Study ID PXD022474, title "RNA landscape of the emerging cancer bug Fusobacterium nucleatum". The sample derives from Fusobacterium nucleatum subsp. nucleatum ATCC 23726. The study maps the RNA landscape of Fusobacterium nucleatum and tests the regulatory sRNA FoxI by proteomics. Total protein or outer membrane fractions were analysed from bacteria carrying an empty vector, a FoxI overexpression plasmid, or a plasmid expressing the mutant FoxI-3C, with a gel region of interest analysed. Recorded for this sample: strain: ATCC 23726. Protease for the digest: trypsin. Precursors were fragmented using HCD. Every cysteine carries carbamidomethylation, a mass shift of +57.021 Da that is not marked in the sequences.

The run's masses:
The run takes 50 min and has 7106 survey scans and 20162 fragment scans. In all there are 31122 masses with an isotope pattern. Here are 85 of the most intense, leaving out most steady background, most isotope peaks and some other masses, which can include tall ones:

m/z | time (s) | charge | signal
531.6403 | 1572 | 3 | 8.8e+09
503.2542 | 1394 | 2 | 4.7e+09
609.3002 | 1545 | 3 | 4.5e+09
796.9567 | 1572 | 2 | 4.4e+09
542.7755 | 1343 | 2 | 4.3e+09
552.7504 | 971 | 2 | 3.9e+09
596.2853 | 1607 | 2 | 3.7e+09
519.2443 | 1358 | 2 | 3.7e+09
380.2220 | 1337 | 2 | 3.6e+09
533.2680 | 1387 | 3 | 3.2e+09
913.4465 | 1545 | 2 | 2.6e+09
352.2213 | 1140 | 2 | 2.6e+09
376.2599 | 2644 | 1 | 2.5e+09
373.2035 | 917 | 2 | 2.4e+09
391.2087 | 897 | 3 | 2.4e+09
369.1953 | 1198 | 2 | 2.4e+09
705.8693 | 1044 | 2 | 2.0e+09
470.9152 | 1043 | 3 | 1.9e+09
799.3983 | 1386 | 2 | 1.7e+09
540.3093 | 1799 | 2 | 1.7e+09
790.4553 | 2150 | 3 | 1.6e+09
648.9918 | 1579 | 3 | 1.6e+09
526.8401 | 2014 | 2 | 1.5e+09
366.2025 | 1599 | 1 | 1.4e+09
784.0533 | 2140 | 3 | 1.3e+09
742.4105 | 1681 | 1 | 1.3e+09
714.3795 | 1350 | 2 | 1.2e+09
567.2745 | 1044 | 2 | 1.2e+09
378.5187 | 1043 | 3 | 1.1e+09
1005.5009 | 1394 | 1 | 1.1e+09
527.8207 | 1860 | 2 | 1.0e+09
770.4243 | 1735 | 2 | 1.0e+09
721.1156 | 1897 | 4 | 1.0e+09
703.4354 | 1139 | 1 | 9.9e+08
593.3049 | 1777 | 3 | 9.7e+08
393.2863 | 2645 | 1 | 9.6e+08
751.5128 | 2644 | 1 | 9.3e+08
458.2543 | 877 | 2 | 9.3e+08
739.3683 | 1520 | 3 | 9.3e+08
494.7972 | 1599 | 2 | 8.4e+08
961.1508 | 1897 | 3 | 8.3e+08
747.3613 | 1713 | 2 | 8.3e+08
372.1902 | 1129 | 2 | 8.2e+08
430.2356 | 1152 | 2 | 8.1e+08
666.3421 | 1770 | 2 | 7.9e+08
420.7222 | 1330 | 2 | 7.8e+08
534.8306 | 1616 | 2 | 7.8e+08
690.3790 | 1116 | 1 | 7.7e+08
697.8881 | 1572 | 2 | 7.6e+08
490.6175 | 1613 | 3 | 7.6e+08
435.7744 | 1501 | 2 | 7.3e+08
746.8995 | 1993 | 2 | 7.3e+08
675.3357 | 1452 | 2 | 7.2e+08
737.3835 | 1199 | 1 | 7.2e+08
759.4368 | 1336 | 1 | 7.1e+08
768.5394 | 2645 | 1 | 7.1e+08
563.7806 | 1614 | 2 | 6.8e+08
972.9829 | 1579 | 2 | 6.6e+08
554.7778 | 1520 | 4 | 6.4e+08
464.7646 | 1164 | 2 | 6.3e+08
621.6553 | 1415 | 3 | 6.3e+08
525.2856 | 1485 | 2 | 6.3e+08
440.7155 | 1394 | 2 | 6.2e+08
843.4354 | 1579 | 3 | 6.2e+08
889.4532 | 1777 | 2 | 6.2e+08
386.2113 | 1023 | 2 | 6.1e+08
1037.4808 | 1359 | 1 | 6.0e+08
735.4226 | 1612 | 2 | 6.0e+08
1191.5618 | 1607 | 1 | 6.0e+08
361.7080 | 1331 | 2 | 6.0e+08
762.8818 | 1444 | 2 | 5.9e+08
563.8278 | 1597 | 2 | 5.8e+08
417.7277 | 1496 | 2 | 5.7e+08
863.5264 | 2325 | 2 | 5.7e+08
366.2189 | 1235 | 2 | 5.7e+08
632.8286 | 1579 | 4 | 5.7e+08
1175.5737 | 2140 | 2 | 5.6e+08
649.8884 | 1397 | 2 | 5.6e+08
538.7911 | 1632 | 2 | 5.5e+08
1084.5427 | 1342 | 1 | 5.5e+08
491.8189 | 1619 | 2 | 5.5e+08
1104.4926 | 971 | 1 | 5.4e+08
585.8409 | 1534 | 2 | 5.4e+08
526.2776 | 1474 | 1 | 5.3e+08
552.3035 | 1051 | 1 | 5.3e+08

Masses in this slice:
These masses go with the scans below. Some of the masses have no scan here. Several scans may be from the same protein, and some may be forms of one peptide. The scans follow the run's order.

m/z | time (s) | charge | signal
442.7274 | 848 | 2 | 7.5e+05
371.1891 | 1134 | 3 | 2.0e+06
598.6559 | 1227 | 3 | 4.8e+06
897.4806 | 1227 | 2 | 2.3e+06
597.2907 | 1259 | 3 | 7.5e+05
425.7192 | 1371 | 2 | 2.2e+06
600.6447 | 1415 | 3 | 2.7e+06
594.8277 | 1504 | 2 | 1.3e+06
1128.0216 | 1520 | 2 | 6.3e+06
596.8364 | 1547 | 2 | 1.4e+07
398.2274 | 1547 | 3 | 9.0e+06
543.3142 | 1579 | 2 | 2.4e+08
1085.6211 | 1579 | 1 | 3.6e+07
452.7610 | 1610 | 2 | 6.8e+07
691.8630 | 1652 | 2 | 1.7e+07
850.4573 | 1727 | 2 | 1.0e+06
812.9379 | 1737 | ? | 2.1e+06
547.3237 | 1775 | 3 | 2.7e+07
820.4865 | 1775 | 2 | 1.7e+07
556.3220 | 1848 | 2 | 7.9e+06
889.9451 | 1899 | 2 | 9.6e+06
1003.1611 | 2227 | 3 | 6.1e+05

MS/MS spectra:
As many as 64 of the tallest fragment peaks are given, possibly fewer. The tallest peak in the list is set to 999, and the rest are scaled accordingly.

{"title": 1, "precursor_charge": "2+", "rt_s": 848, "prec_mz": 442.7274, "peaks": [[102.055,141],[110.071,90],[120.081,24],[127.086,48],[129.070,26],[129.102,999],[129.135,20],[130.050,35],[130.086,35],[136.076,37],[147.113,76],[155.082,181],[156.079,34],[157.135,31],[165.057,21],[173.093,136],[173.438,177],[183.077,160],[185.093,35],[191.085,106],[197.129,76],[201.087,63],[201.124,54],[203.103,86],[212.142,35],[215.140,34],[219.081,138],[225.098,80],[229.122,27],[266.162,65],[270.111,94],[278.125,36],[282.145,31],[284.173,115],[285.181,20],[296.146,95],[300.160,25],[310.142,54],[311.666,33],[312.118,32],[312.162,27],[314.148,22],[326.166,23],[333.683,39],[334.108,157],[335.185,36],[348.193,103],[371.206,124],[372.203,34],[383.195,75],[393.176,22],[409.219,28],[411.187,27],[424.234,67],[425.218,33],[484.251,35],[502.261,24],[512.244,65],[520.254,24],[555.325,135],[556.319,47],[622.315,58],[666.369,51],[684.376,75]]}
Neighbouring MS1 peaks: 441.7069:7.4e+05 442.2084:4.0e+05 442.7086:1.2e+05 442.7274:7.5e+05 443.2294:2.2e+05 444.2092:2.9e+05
Sequence: EAEIASHK [confident]
Assigned peaks:
147.113: y1
284.173: y2
371.206: y3
555.325: y5
684.376: y6
201.087: b2
129.102: y1-H2O
130.086: y1-NH3
266.162: y2-H2O
424.234: y4-H2O
425.218: y4-NH3
666.369: y6-H2O
333.683: y6-H2O++
183.077: b2-H2O
312.118: b3-H2O
102.055: a1
173.093: a2
409.219: IASH internal
110.071: immonium H

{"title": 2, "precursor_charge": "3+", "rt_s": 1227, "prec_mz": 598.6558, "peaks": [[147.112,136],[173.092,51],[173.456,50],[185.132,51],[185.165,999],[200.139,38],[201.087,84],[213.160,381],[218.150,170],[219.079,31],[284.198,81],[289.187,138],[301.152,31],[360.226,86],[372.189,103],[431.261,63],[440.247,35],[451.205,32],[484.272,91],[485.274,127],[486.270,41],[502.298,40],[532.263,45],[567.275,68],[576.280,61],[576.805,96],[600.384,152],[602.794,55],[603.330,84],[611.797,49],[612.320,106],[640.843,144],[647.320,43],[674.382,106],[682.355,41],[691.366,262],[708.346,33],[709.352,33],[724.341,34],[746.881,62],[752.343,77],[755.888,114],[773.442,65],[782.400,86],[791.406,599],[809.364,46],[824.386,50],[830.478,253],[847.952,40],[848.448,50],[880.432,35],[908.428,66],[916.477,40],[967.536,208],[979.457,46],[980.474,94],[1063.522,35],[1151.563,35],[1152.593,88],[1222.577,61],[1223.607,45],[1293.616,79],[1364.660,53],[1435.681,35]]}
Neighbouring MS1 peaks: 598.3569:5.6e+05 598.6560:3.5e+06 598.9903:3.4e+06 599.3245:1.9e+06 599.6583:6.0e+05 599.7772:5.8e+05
Sequence: VIAETGAGQHGVATAAAAAK [confident]
Assigned peaks:
147.112: y1
218.150: y2
289.187: y3
360.226: y4
431.261: y5
502.298: y6
674.382: y8
773.442: y9
830.478: y10
967.536: y11
484.272: y11++
576.805: y13++
612.320: y14++
640.843: y15++
691.366: y16++
755.888: y17++
791.406: y18++
847.952: y19++
213.160: b2
284.198: b3
682.355: b15++
200.139: y2-H2O
485.274: y6-NH3
603.330: y14-H2O++
746.881: y17-H2O++
782.400: y18-H2O++
709.352: b16-NH3++
185.165: a2
173.092: AT internal
201.087: AE internal
848.448: y19++ isotope

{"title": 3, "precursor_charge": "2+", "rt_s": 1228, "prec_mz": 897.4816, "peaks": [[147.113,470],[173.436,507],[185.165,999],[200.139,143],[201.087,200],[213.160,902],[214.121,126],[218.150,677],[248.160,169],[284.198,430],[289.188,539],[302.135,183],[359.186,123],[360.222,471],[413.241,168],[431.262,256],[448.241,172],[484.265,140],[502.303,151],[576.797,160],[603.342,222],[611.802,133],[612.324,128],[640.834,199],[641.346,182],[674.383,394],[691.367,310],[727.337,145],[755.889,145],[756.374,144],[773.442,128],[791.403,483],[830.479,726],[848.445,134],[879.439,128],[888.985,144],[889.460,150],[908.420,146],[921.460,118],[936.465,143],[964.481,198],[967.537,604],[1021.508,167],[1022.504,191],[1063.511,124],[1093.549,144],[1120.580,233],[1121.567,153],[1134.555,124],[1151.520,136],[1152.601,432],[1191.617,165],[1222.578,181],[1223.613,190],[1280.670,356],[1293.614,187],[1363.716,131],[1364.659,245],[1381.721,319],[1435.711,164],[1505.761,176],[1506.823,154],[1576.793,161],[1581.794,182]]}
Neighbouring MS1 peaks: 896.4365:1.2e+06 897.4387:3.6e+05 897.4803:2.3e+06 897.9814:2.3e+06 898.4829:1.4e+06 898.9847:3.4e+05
The same neutral mass as scan 2, in a different charge state and at about the same time. The peaks in common include that scan's y10, y11, y11++, y14++, y15++, y16++, y17++ and y18++.
Sequence: VIAETGAGQHGVATAAAAAK [confident]
Assigned peaks:
147.113: y1
218.150: y2
289.188: y3
360.222: y4
431.262: y5
502.303: y6
603.342: y7
674.383: y8
773.442: y9
830.479: y10
967.537: y11
484.265: y11++
1152.601: y13
612.324: y14++
1280.670: y15
640.834: y15++
1381.721: y16
691.367: y16++
755.889: y17++
1581.794: y18
791.403: y18++
213.160: b2
284.198: b3
413.241: b4
964.481: b10
1021.508: b11
1120.580: b12
1191.617: b13
1363.716: b15
1505.761: b17
1576.793: b18
200.139: y2-H2O
185.165: a2
201.087: AE internal
302.135: AET internal
1022.504: b11 isotope

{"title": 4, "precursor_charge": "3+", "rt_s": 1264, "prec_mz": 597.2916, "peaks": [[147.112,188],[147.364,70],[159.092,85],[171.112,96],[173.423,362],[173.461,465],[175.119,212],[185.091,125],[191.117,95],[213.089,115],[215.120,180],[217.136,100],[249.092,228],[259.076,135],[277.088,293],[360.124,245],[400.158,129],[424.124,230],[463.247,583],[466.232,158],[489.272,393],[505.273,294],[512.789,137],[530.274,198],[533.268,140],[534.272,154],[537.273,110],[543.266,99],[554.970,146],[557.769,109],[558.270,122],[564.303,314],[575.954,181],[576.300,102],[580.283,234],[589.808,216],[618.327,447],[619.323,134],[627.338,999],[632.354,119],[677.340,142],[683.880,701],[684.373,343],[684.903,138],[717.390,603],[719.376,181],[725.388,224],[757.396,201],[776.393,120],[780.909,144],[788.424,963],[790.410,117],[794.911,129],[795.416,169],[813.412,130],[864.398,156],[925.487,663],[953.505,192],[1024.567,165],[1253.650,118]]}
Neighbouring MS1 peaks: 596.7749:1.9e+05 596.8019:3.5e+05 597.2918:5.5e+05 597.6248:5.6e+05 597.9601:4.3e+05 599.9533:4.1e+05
Sequence: M(ox)EM(ox)LGATVHAVEKGER [confident]
Assigned peaks:
175.119: y1
489.272: y4
618.327: y5
717.390: y6
788.424: y7
925.487: y8
463.247: y8++
1024.567: y9
512.789: y9++
1253.650: y12
627.338: y12++
683.880: y13++
757.396: y14++
277.088: b2
424.124: b3
589.808: y11-H2O++
813.412: y15-NH3++
213.089: b2-CH4SO
259.076: b2-H2O
360.124: b3-CH4SO
249.092: a2
171.112: LG internal

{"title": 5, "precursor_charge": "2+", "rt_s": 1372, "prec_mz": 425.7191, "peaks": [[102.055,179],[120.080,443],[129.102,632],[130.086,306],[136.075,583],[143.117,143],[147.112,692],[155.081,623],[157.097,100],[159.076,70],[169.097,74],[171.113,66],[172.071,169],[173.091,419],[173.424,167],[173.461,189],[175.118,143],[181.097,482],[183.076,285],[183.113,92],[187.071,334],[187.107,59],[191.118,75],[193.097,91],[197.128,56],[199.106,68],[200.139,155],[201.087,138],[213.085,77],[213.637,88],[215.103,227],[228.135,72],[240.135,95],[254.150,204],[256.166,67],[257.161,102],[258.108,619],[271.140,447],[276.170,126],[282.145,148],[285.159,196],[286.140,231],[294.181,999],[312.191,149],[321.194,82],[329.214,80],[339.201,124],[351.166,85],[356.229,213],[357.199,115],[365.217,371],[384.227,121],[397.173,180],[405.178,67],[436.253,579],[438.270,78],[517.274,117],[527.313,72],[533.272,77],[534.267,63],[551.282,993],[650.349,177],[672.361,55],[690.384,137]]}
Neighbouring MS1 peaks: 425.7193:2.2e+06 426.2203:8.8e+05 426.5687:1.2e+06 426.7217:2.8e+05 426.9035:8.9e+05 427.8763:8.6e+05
Sequence: EAVDAAFK [confident]
Assigned peaks:
147.112: y1
294.181: y2
365.217: y3
436.253: y4
551.282: y5
650.349: y6
201.087: b2
129.102: y1-H2O
130.086: y1-NH3
276.170: y2-H2O
533.272: y5-H2O
183.076: b2-H2O
282.145: b3-H2O
397.173: b4-H2O
102.055: a1
173.091: a2
143.117: AV-CO internal
159.076: DA-CO internal
171.113: AV internal
187.071: DA internal
187.107: VD-CO internal
215.103: VD internal
258.108: DAA internal
286.140: AVD internal
405.178: DAAF internal
120.080: immonium F

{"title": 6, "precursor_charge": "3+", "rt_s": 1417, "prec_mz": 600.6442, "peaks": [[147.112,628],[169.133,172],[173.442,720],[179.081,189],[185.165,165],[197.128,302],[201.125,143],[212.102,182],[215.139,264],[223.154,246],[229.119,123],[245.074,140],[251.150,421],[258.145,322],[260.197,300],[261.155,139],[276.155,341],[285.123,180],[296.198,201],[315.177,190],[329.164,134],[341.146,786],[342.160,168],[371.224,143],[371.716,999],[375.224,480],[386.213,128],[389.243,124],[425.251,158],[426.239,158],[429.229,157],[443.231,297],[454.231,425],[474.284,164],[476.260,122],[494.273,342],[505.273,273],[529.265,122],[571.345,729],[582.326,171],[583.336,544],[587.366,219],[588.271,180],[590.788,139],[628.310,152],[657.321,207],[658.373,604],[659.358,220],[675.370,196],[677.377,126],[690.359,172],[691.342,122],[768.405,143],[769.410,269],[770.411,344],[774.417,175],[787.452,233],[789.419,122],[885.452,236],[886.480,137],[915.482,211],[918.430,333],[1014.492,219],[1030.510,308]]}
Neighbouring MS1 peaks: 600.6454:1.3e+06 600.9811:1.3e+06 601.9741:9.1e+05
Sequence: HLKDYLDEQSPVVEK [confident]
Assigned peaks:
147.112: y1
276.155: y2
375.224: y3
474.284: y4
571.345: y5
658.373: y6
915.482: y8
1030.510: y9
251.150: b2
494.273: b4
770.411: b6
885.452: b7
443.231: b7++
1014.492: b8
258.145: y2-H2O
769.410: y7-NH3
476.260: b4-H2O
223.154: a2
296.198: PVV internal

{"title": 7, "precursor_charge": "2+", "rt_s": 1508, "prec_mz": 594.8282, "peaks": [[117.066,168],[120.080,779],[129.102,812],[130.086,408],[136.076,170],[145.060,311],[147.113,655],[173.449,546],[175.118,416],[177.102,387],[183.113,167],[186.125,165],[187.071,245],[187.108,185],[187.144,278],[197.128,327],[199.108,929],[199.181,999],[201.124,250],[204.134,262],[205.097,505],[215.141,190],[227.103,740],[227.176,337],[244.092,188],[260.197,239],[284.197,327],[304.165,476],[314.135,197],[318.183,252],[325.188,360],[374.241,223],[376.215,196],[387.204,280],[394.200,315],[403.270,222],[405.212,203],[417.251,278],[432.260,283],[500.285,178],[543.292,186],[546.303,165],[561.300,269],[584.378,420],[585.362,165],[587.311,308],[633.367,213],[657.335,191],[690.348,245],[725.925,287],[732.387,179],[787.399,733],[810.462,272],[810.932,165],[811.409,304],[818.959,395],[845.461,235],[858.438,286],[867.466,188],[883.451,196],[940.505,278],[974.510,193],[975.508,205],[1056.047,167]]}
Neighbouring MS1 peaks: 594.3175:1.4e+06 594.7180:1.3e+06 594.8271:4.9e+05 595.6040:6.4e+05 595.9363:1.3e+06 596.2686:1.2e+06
Sequence: ITELENITQK [fairly confident]
Assigned peaks:
147.113: y1
376.215: y3
732.387: y6
845.461: y7
974.510: y8
215.141: b2
129.102: y1-H2O
130.086: y1-NH3
197.128: b2-H2O
187.144: a2
975.508: y8 isotope

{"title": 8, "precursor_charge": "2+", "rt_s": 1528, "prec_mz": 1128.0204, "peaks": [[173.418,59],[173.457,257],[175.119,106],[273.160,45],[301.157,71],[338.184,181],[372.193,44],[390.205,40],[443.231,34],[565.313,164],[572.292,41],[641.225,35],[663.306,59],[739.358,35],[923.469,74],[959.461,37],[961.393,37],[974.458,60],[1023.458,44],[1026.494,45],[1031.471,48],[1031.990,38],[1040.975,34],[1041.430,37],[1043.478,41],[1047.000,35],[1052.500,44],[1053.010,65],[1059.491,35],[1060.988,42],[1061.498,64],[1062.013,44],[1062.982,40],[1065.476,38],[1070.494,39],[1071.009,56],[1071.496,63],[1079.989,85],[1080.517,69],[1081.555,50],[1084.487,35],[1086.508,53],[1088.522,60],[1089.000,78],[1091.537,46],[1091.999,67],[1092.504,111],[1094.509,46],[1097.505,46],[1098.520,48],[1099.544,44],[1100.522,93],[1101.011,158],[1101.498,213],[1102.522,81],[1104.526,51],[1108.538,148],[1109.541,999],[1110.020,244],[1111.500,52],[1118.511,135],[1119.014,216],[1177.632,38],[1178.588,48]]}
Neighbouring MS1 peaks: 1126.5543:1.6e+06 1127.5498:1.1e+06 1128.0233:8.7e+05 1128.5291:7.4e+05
Sequence: unidentified

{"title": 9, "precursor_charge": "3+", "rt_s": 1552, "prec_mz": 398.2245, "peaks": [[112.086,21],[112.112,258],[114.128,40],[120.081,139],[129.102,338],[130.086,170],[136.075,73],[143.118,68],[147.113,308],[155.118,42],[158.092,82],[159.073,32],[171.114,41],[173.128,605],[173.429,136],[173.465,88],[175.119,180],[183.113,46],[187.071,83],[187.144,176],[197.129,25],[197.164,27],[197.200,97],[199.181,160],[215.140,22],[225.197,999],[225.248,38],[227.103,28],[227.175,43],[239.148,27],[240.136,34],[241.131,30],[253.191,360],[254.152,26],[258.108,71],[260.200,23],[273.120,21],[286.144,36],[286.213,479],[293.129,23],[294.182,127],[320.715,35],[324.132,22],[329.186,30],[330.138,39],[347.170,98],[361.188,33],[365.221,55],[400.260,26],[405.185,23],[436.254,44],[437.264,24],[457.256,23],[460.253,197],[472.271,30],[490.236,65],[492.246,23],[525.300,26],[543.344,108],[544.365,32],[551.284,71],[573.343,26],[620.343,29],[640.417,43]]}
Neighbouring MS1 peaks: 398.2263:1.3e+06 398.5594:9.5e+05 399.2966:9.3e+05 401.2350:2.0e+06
Against scan 5, this peptide measures about 342.23 Da heavier. Recurring here: scan 5's y1, y2, y3, y4 and y5.
Sequence: TLKEAVDAAFK [confident]
Assigned peaks:
147.113: y1
294.182: y2
365.221: y3
183.113: y3++
436.254: y4
551.284: y5
215.140: b2
472.271: b4
129.102: y1-H2O
130.086: y1-NH3
197.129: b2-H2O
525.300: b5-H2O
187.144: a2
120.081: immonium F

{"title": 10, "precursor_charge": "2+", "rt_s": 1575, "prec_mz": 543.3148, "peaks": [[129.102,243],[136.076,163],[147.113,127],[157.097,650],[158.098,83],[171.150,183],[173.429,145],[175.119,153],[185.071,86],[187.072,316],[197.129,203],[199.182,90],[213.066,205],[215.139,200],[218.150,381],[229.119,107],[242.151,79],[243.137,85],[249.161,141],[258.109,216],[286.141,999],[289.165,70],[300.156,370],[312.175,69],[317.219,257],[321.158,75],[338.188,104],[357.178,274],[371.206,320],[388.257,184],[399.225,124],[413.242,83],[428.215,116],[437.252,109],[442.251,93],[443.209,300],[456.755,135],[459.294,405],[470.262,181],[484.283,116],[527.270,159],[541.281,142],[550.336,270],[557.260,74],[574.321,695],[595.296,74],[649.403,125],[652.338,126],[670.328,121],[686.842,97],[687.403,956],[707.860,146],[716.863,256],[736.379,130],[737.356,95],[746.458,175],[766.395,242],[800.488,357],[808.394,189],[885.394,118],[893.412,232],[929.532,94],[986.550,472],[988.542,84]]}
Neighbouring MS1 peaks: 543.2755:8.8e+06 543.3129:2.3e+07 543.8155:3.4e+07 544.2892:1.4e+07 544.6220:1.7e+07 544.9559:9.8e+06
Sequence: VGEIIDAAVAK [confident]
Assigned peaks:
147.113: y1
218.150: y2
317.219: y3
388.257: y4
459.294: y5
574.321: y6
687.403: y7
800.488: y8
929.532: y9
986.550: y10
157.097: b2
286.141: b3
399.225: b4
456.755: y9-NH3++
129.102: a2
187.072: GE internal
215.139: EI-CO internal
229.119: ID internal
242.151: AAV internal
243.137: EI internal
258.109: DAA internal
300.156: GEI internal
357.178: DAAV internal
413.242: GEII internal

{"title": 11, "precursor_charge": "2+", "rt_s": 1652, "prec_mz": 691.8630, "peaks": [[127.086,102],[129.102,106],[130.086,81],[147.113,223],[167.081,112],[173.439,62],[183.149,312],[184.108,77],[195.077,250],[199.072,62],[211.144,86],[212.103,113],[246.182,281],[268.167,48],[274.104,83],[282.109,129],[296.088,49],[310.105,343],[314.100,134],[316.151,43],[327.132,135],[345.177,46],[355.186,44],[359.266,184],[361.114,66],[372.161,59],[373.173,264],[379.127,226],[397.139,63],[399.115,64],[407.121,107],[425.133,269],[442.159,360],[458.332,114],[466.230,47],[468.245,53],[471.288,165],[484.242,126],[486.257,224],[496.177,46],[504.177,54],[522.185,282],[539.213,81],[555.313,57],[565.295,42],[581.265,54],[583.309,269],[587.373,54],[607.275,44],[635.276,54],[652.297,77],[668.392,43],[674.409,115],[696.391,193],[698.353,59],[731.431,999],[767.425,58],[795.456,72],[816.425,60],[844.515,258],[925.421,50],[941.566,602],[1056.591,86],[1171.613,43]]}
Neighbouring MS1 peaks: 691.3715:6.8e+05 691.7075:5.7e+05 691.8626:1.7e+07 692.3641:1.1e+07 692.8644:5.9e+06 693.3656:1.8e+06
Sequence: (+26)-QGDDPIGSEVIVK [leaning]
Assigned peaks:
147.113: y1
246.182: y2
359.266: y3
458.332: y4
587.373: y5
674.409: y6
731.431: y7
844.515: y8
941.566: y9
471.288: y9++
1056.591: y10
1171.613: y11
212.103: b2
327.132: b3
442.159: b4
539.213: b5
652.297: b6
129.102: y1-H2O
130.086: y1-NH3
195.077: b2-NH3
310.105: b3-NH3
425.133: b4-NH3
522.185: b5-NH3
635.276: b6-NH3
127.086: a1
184.108: a2
183.149: PI-CO internal
211.144: PI internal
268.167: PIG internal
274.104: GSE internal
316.151: SEV internal
373.173: GSEV internal
484.242: PIGSE internal
583.309: PIGSEV internal

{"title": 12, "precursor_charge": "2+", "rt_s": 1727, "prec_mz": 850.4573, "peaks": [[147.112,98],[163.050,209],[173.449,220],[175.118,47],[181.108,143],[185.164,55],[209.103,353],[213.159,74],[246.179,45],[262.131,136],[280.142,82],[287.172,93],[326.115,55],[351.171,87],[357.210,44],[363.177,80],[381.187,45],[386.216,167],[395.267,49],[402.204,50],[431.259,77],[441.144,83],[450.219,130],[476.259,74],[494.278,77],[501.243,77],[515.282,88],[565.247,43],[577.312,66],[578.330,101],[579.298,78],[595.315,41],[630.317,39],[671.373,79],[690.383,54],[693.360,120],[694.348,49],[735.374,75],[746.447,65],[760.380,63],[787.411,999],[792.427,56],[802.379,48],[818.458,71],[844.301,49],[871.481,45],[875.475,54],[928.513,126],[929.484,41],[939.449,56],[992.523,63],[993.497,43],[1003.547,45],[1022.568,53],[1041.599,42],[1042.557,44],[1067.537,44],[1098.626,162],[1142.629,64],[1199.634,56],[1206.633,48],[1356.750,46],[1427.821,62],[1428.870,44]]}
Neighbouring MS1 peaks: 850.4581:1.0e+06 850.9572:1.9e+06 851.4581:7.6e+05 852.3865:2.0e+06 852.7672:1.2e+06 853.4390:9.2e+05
Sequence: HAATLTLGTVGVLDGM(ox)K [tentative]; else HAATLTLGTVGVIDGM(ox)K [tentative]
I/L variants: identical fragment masses.
Assigned peaks (best match):
147.112: y1
351.171: y3
735.374: y7
992.523: y10
1206.633: y12
209.103: b2
280.142: b3
381.187: b4
494.278: b5
595.315: b6
1022.568: b11
287.172: y3-CH4SO
515.282: y5-CH4SO
671.373: y7-CH4SO
928.513: y10-CH4SO
1041.599: y11-CH4SO
1427.821: y15-CH4SO
262.131: b3-H2O
363.177: b4-H2O
476.259: b5-H2O
577.312: b6-H2O
690.383: b7-H2O
181.108: a2
818.458: prec-CH4SO++

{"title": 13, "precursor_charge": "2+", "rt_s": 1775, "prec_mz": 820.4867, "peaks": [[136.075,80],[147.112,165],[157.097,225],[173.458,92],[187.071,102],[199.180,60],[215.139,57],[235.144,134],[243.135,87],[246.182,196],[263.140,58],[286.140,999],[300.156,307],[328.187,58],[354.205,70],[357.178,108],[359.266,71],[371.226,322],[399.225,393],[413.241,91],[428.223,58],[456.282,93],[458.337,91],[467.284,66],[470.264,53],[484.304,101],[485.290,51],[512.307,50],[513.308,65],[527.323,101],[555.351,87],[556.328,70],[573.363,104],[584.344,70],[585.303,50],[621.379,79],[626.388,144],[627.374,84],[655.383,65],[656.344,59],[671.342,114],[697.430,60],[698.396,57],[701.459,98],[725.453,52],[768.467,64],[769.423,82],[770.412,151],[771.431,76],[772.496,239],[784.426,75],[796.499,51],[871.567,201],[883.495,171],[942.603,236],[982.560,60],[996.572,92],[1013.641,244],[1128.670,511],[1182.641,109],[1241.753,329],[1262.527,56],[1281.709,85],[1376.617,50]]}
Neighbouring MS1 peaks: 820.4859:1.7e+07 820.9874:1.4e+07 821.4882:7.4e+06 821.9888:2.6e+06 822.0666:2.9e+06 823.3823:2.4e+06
Compared with scan 10, the neutral mass is about 554.34 Da heavier. The peaks in common include scan 10's b2, b3, b4 and y1. Moved by the same mass: that scan's y2 to 772.496 (y7 here), y3 to 871.567 (y8 here), y4 to 942.603 (y9 here), y5 to 1013.641 (y10 here), y6 to 1128.670 (y11 here).
Sequence: VGEIIDAAVAKDVIVK [confident]
Assigned peaks:
147.112: y1
246.182: y2
359.266: y3
458.337: y4
573.363: y5
701.459: y6
772.496: y7
871.567: y8
942.603: y9
1013.641: y10
1128.670: y11
1241.753: y12
621.379: y12++
157.097: b2
286.140: b3
399.225: b4
512.307: b5
769.423: b8
1182.641: b12
1281.709: b13
555.351: y5-H2O
187.071: GE internal
215.139: EI-CO internal
243.135: EI internal
300.156: GEI internal
328.187: DVI internal
357.178: DAAV internal
413.241: GEII internal
456.282: KDVI internal

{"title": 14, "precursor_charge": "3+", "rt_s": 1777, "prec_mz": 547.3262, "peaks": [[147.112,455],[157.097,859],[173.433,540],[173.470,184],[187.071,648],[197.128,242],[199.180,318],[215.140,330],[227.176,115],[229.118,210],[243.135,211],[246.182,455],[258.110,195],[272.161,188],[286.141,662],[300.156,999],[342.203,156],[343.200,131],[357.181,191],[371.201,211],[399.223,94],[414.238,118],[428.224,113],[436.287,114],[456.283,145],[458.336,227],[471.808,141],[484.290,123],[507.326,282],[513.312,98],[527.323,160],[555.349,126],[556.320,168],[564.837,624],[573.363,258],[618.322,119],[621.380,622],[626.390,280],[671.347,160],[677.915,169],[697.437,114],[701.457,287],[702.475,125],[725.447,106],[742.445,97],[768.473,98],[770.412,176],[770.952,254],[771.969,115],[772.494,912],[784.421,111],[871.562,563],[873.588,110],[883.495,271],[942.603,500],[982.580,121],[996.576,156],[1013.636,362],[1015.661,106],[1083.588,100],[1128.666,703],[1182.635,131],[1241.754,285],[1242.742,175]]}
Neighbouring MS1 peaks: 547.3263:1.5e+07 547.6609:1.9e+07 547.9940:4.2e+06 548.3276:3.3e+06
Same neutral mass as scan 13, at another charge and at about the same time. The peaks in common include scan 13's y6, y7, y8, y9, y10, y11, y12 and y12++.
Sequence: VGEIIDAAVAKDVIVK [confident]
Assigned peaks:
147.112: y1
246.182: y2
458.336: y4
573.363: y5
701.457: y6
772.494: y7
871.562: y8
436.287: y8++
942.603: y9
471.808: y9++
1013.636: y10
507.326: y10++
1128.666: y11
564.837: y11++
1241.754: y12
621.380: y12++
677.915: y13++
742.445: y14++
770.952: y15++
157.097: b2
286.141: b3
399.223: b4
1182.635: b12
555.349: y5-H2O
556.320: y11-NH3++
187.071: GE internal
199.180: II-CO internal
215.140: EI-CO internal
227.176: II internal
229.118: ID internal
243.135: EI internal
258.110: DAA internal
300.156: GEI internal
342.203: IID internal
343.200: KDV internal
357.181: DAAV internal
414.238: VAKD internal
456.283: KDVI internal

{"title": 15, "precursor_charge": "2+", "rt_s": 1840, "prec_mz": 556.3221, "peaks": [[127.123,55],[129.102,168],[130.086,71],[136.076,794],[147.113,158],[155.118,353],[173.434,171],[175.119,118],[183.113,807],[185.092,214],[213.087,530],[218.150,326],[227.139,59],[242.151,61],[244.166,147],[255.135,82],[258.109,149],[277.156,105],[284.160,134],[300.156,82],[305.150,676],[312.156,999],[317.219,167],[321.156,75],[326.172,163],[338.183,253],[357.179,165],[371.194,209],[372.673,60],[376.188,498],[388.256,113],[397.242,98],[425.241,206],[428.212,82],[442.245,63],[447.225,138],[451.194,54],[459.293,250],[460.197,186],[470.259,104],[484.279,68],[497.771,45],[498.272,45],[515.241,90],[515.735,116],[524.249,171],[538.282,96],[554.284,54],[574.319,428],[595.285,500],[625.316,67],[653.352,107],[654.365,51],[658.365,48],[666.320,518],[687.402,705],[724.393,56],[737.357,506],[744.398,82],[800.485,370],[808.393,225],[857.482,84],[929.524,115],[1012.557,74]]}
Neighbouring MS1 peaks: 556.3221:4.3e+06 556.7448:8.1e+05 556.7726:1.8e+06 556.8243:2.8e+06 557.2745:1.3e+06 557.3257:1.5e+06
Compared with scan 10, the neutral mass is about 26.01 Da heavier. The peaks in common include scan 10's y2, y3, y4, y5, y6, y7, y8 and y9. Moved by the same mass: scan 10's b2 to 183.113, b3 to 312.156, b4 to 425.241.
Sequence: (+26)-VGEIIDAAVAK [fairly confident]
Assigned peaks:
147.113: y1
218.150: y2
317.219: y3
388.256: y4
459.293: y5
574.319: y6
687.402: y7
800.485: y8
929.524: y9
183.113: b2
312.156: b3
425.241: b4
653.352: b6
724.393: b7
129.102: y1-H2O
130.086: y1-NH3
155.118: a2
284.160: a3
397.242: a4
242.151: AAV internal
258.109: DAA internal
300.156: GEI internal
357.179: DAAV internal
371.194: IDAA internal

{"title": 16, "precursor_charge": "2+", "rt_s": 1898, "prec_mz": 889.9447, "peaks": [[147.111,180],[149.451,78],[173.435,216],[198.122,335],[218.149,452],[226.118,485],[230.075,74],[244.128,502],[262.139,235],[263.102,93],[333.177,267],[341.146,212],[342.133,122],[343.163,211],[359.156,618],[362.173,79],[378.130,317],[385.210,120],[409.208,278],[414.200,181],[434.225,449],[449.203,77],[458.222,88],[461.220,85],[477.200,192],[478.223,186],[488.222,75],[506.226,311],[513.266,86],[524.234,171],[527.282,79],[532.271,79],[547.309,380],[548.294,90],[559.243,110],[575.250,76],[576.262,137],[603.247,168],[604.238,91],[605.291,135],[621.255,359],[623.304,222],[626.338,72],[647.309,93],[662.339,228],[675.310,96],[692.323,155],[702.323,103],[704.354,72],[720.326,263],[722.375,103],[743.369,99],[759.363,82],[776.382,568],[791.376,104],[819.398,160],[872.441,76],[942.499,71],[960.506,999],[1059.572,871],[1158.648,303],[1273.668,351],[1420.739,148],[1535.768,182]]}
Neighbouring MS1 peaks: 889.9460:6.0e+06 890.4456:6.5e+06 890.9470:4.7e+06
Sequence: no peptide assigned

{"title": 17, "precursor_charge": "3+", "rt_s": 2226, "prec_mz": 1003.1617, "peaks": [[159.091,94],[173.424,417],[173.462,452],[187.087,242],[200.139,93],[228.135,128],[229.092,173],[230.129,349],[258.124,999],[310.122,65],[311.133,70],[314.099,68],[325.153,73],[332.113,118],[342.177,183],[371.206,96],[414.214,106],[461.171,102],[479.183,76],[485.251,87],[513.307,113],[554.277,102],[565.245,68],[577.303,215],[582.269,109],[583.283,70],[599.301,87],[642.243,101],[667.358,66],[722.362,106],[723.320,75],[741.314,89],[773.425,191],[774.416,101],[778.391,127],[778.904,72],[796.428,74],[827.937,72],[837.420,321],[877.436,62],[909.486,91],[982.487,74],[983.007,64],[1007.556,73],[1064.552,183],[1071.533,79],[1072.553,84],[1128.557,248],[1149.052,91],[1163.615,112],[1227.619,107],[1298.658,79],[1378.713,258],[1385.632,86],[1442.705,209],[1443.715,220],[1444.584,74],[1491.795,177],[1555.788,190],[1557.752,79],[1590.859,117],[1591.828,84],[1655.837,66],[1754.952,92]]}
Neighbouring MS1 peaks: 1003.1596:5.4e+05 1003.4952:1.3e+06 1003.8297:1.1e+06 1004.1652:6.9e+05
Sequence: AWINNIDDTFYVLGSAVGPHPYPSM(ox)VK [confident]
Assigned peaks:
577.303: y5
837.420: y7
1071.533: y9
1128.557: y10
1227.619: y11
1298.658: y12
1442.705: y14
1555.788: y15
778.391: y15++
827.937: y16++
983.007: y18++
258.124: b2
371.206: b3
485.251: b4
599.301: b5
513.307: y5-CH4SO
722.362: y6-H2O
773.425: y7-CH4SO
1064.552: y10-CH4SO
1378.713: y14-CH4SO
1491.795: y15-CH4SO
1590.859: y16-CH4SO
582.269: b5-NH3
230.129: a2
228.135: AVG internal
342.177: INN internal
414.214: WIN internal
159.091: immonium W
1443.715: y14 isotope

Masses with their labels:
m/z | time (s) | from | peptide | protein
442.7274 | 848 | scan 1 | EAEIASHK | proS
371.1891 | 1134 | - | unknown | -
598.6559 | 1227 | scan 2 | VIAETGAGQHGVATAAAAAK | trpB
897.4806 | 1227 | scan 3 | VIAETGAGQHGVATAAAAAK | trpB
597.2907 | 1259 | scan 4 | M(ox)EM(ox)LGATVHAVEKGER | trpB
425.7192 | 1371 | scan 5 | EAVDAAFK | trpB
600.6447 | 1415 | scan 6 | HLKDYLDEQSPVVEK | ParB/Sulfiredoxin domain-containing protein (D5RF06)
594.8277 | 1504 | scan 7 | ITELENITQK | ParB/Sulfiredoxin domain-containing protein (D5RF06)
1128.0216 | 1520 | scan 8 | unknown | -
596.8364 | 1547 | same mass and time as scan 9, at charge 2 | TLKEAVDAAFK | trpB
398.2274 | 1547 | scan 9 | TLKEAVDAAFK | trpB
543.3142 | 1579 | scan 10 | VGEIIDAAVAK | recA
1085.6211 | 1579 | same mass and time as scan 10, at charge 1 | VGEIIDAAVAK | recA
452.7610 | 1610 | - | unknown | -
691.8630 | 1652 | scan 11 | (+26)-QGDDPIGSEVIVK (uncertain) | recA, if the peptide is right
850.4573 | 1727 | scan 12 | HAATLTLGTVGVLDGM(ox)K (I or L uncertain) | trpB
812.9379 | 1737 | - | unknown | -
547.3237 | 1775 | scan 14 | VGEIIDAAVAKDVIVK | recA
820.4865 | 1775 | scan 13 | VGEIIDAAVAKDVIVK | recA
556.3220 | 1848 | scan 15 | (+26)-VGEIIDAAVAK | recA
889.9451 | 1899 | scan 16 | unknown | -
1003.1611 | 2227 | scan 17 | AWINNIDDTFYVLGSAVGPHPYPSM(ox)VK | trpB

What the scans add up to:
- Scans 2, 3, 4, 5, 9, 12 and 17: 6 peptides of Tryptophan synthase beta chain (trpB, D5R9Y6). These scans cover residues 131-150, 174-227 and 292-308 of its 419 residues.
- Scans 6 and 7: 2 peptides of ParB/Sulfiredoxin domain-containing protein (HMPREF0397_1791, D5RF06). These scans cover residues 291-305 and 388-397 of its 405 residues.
- Scans 10, 13, 14 and 15: 2 peptides of Protein RecA (recA, Q8RFY0). These scans cover residues 285-300 of its 378 residues. Scan 11 may belong here too.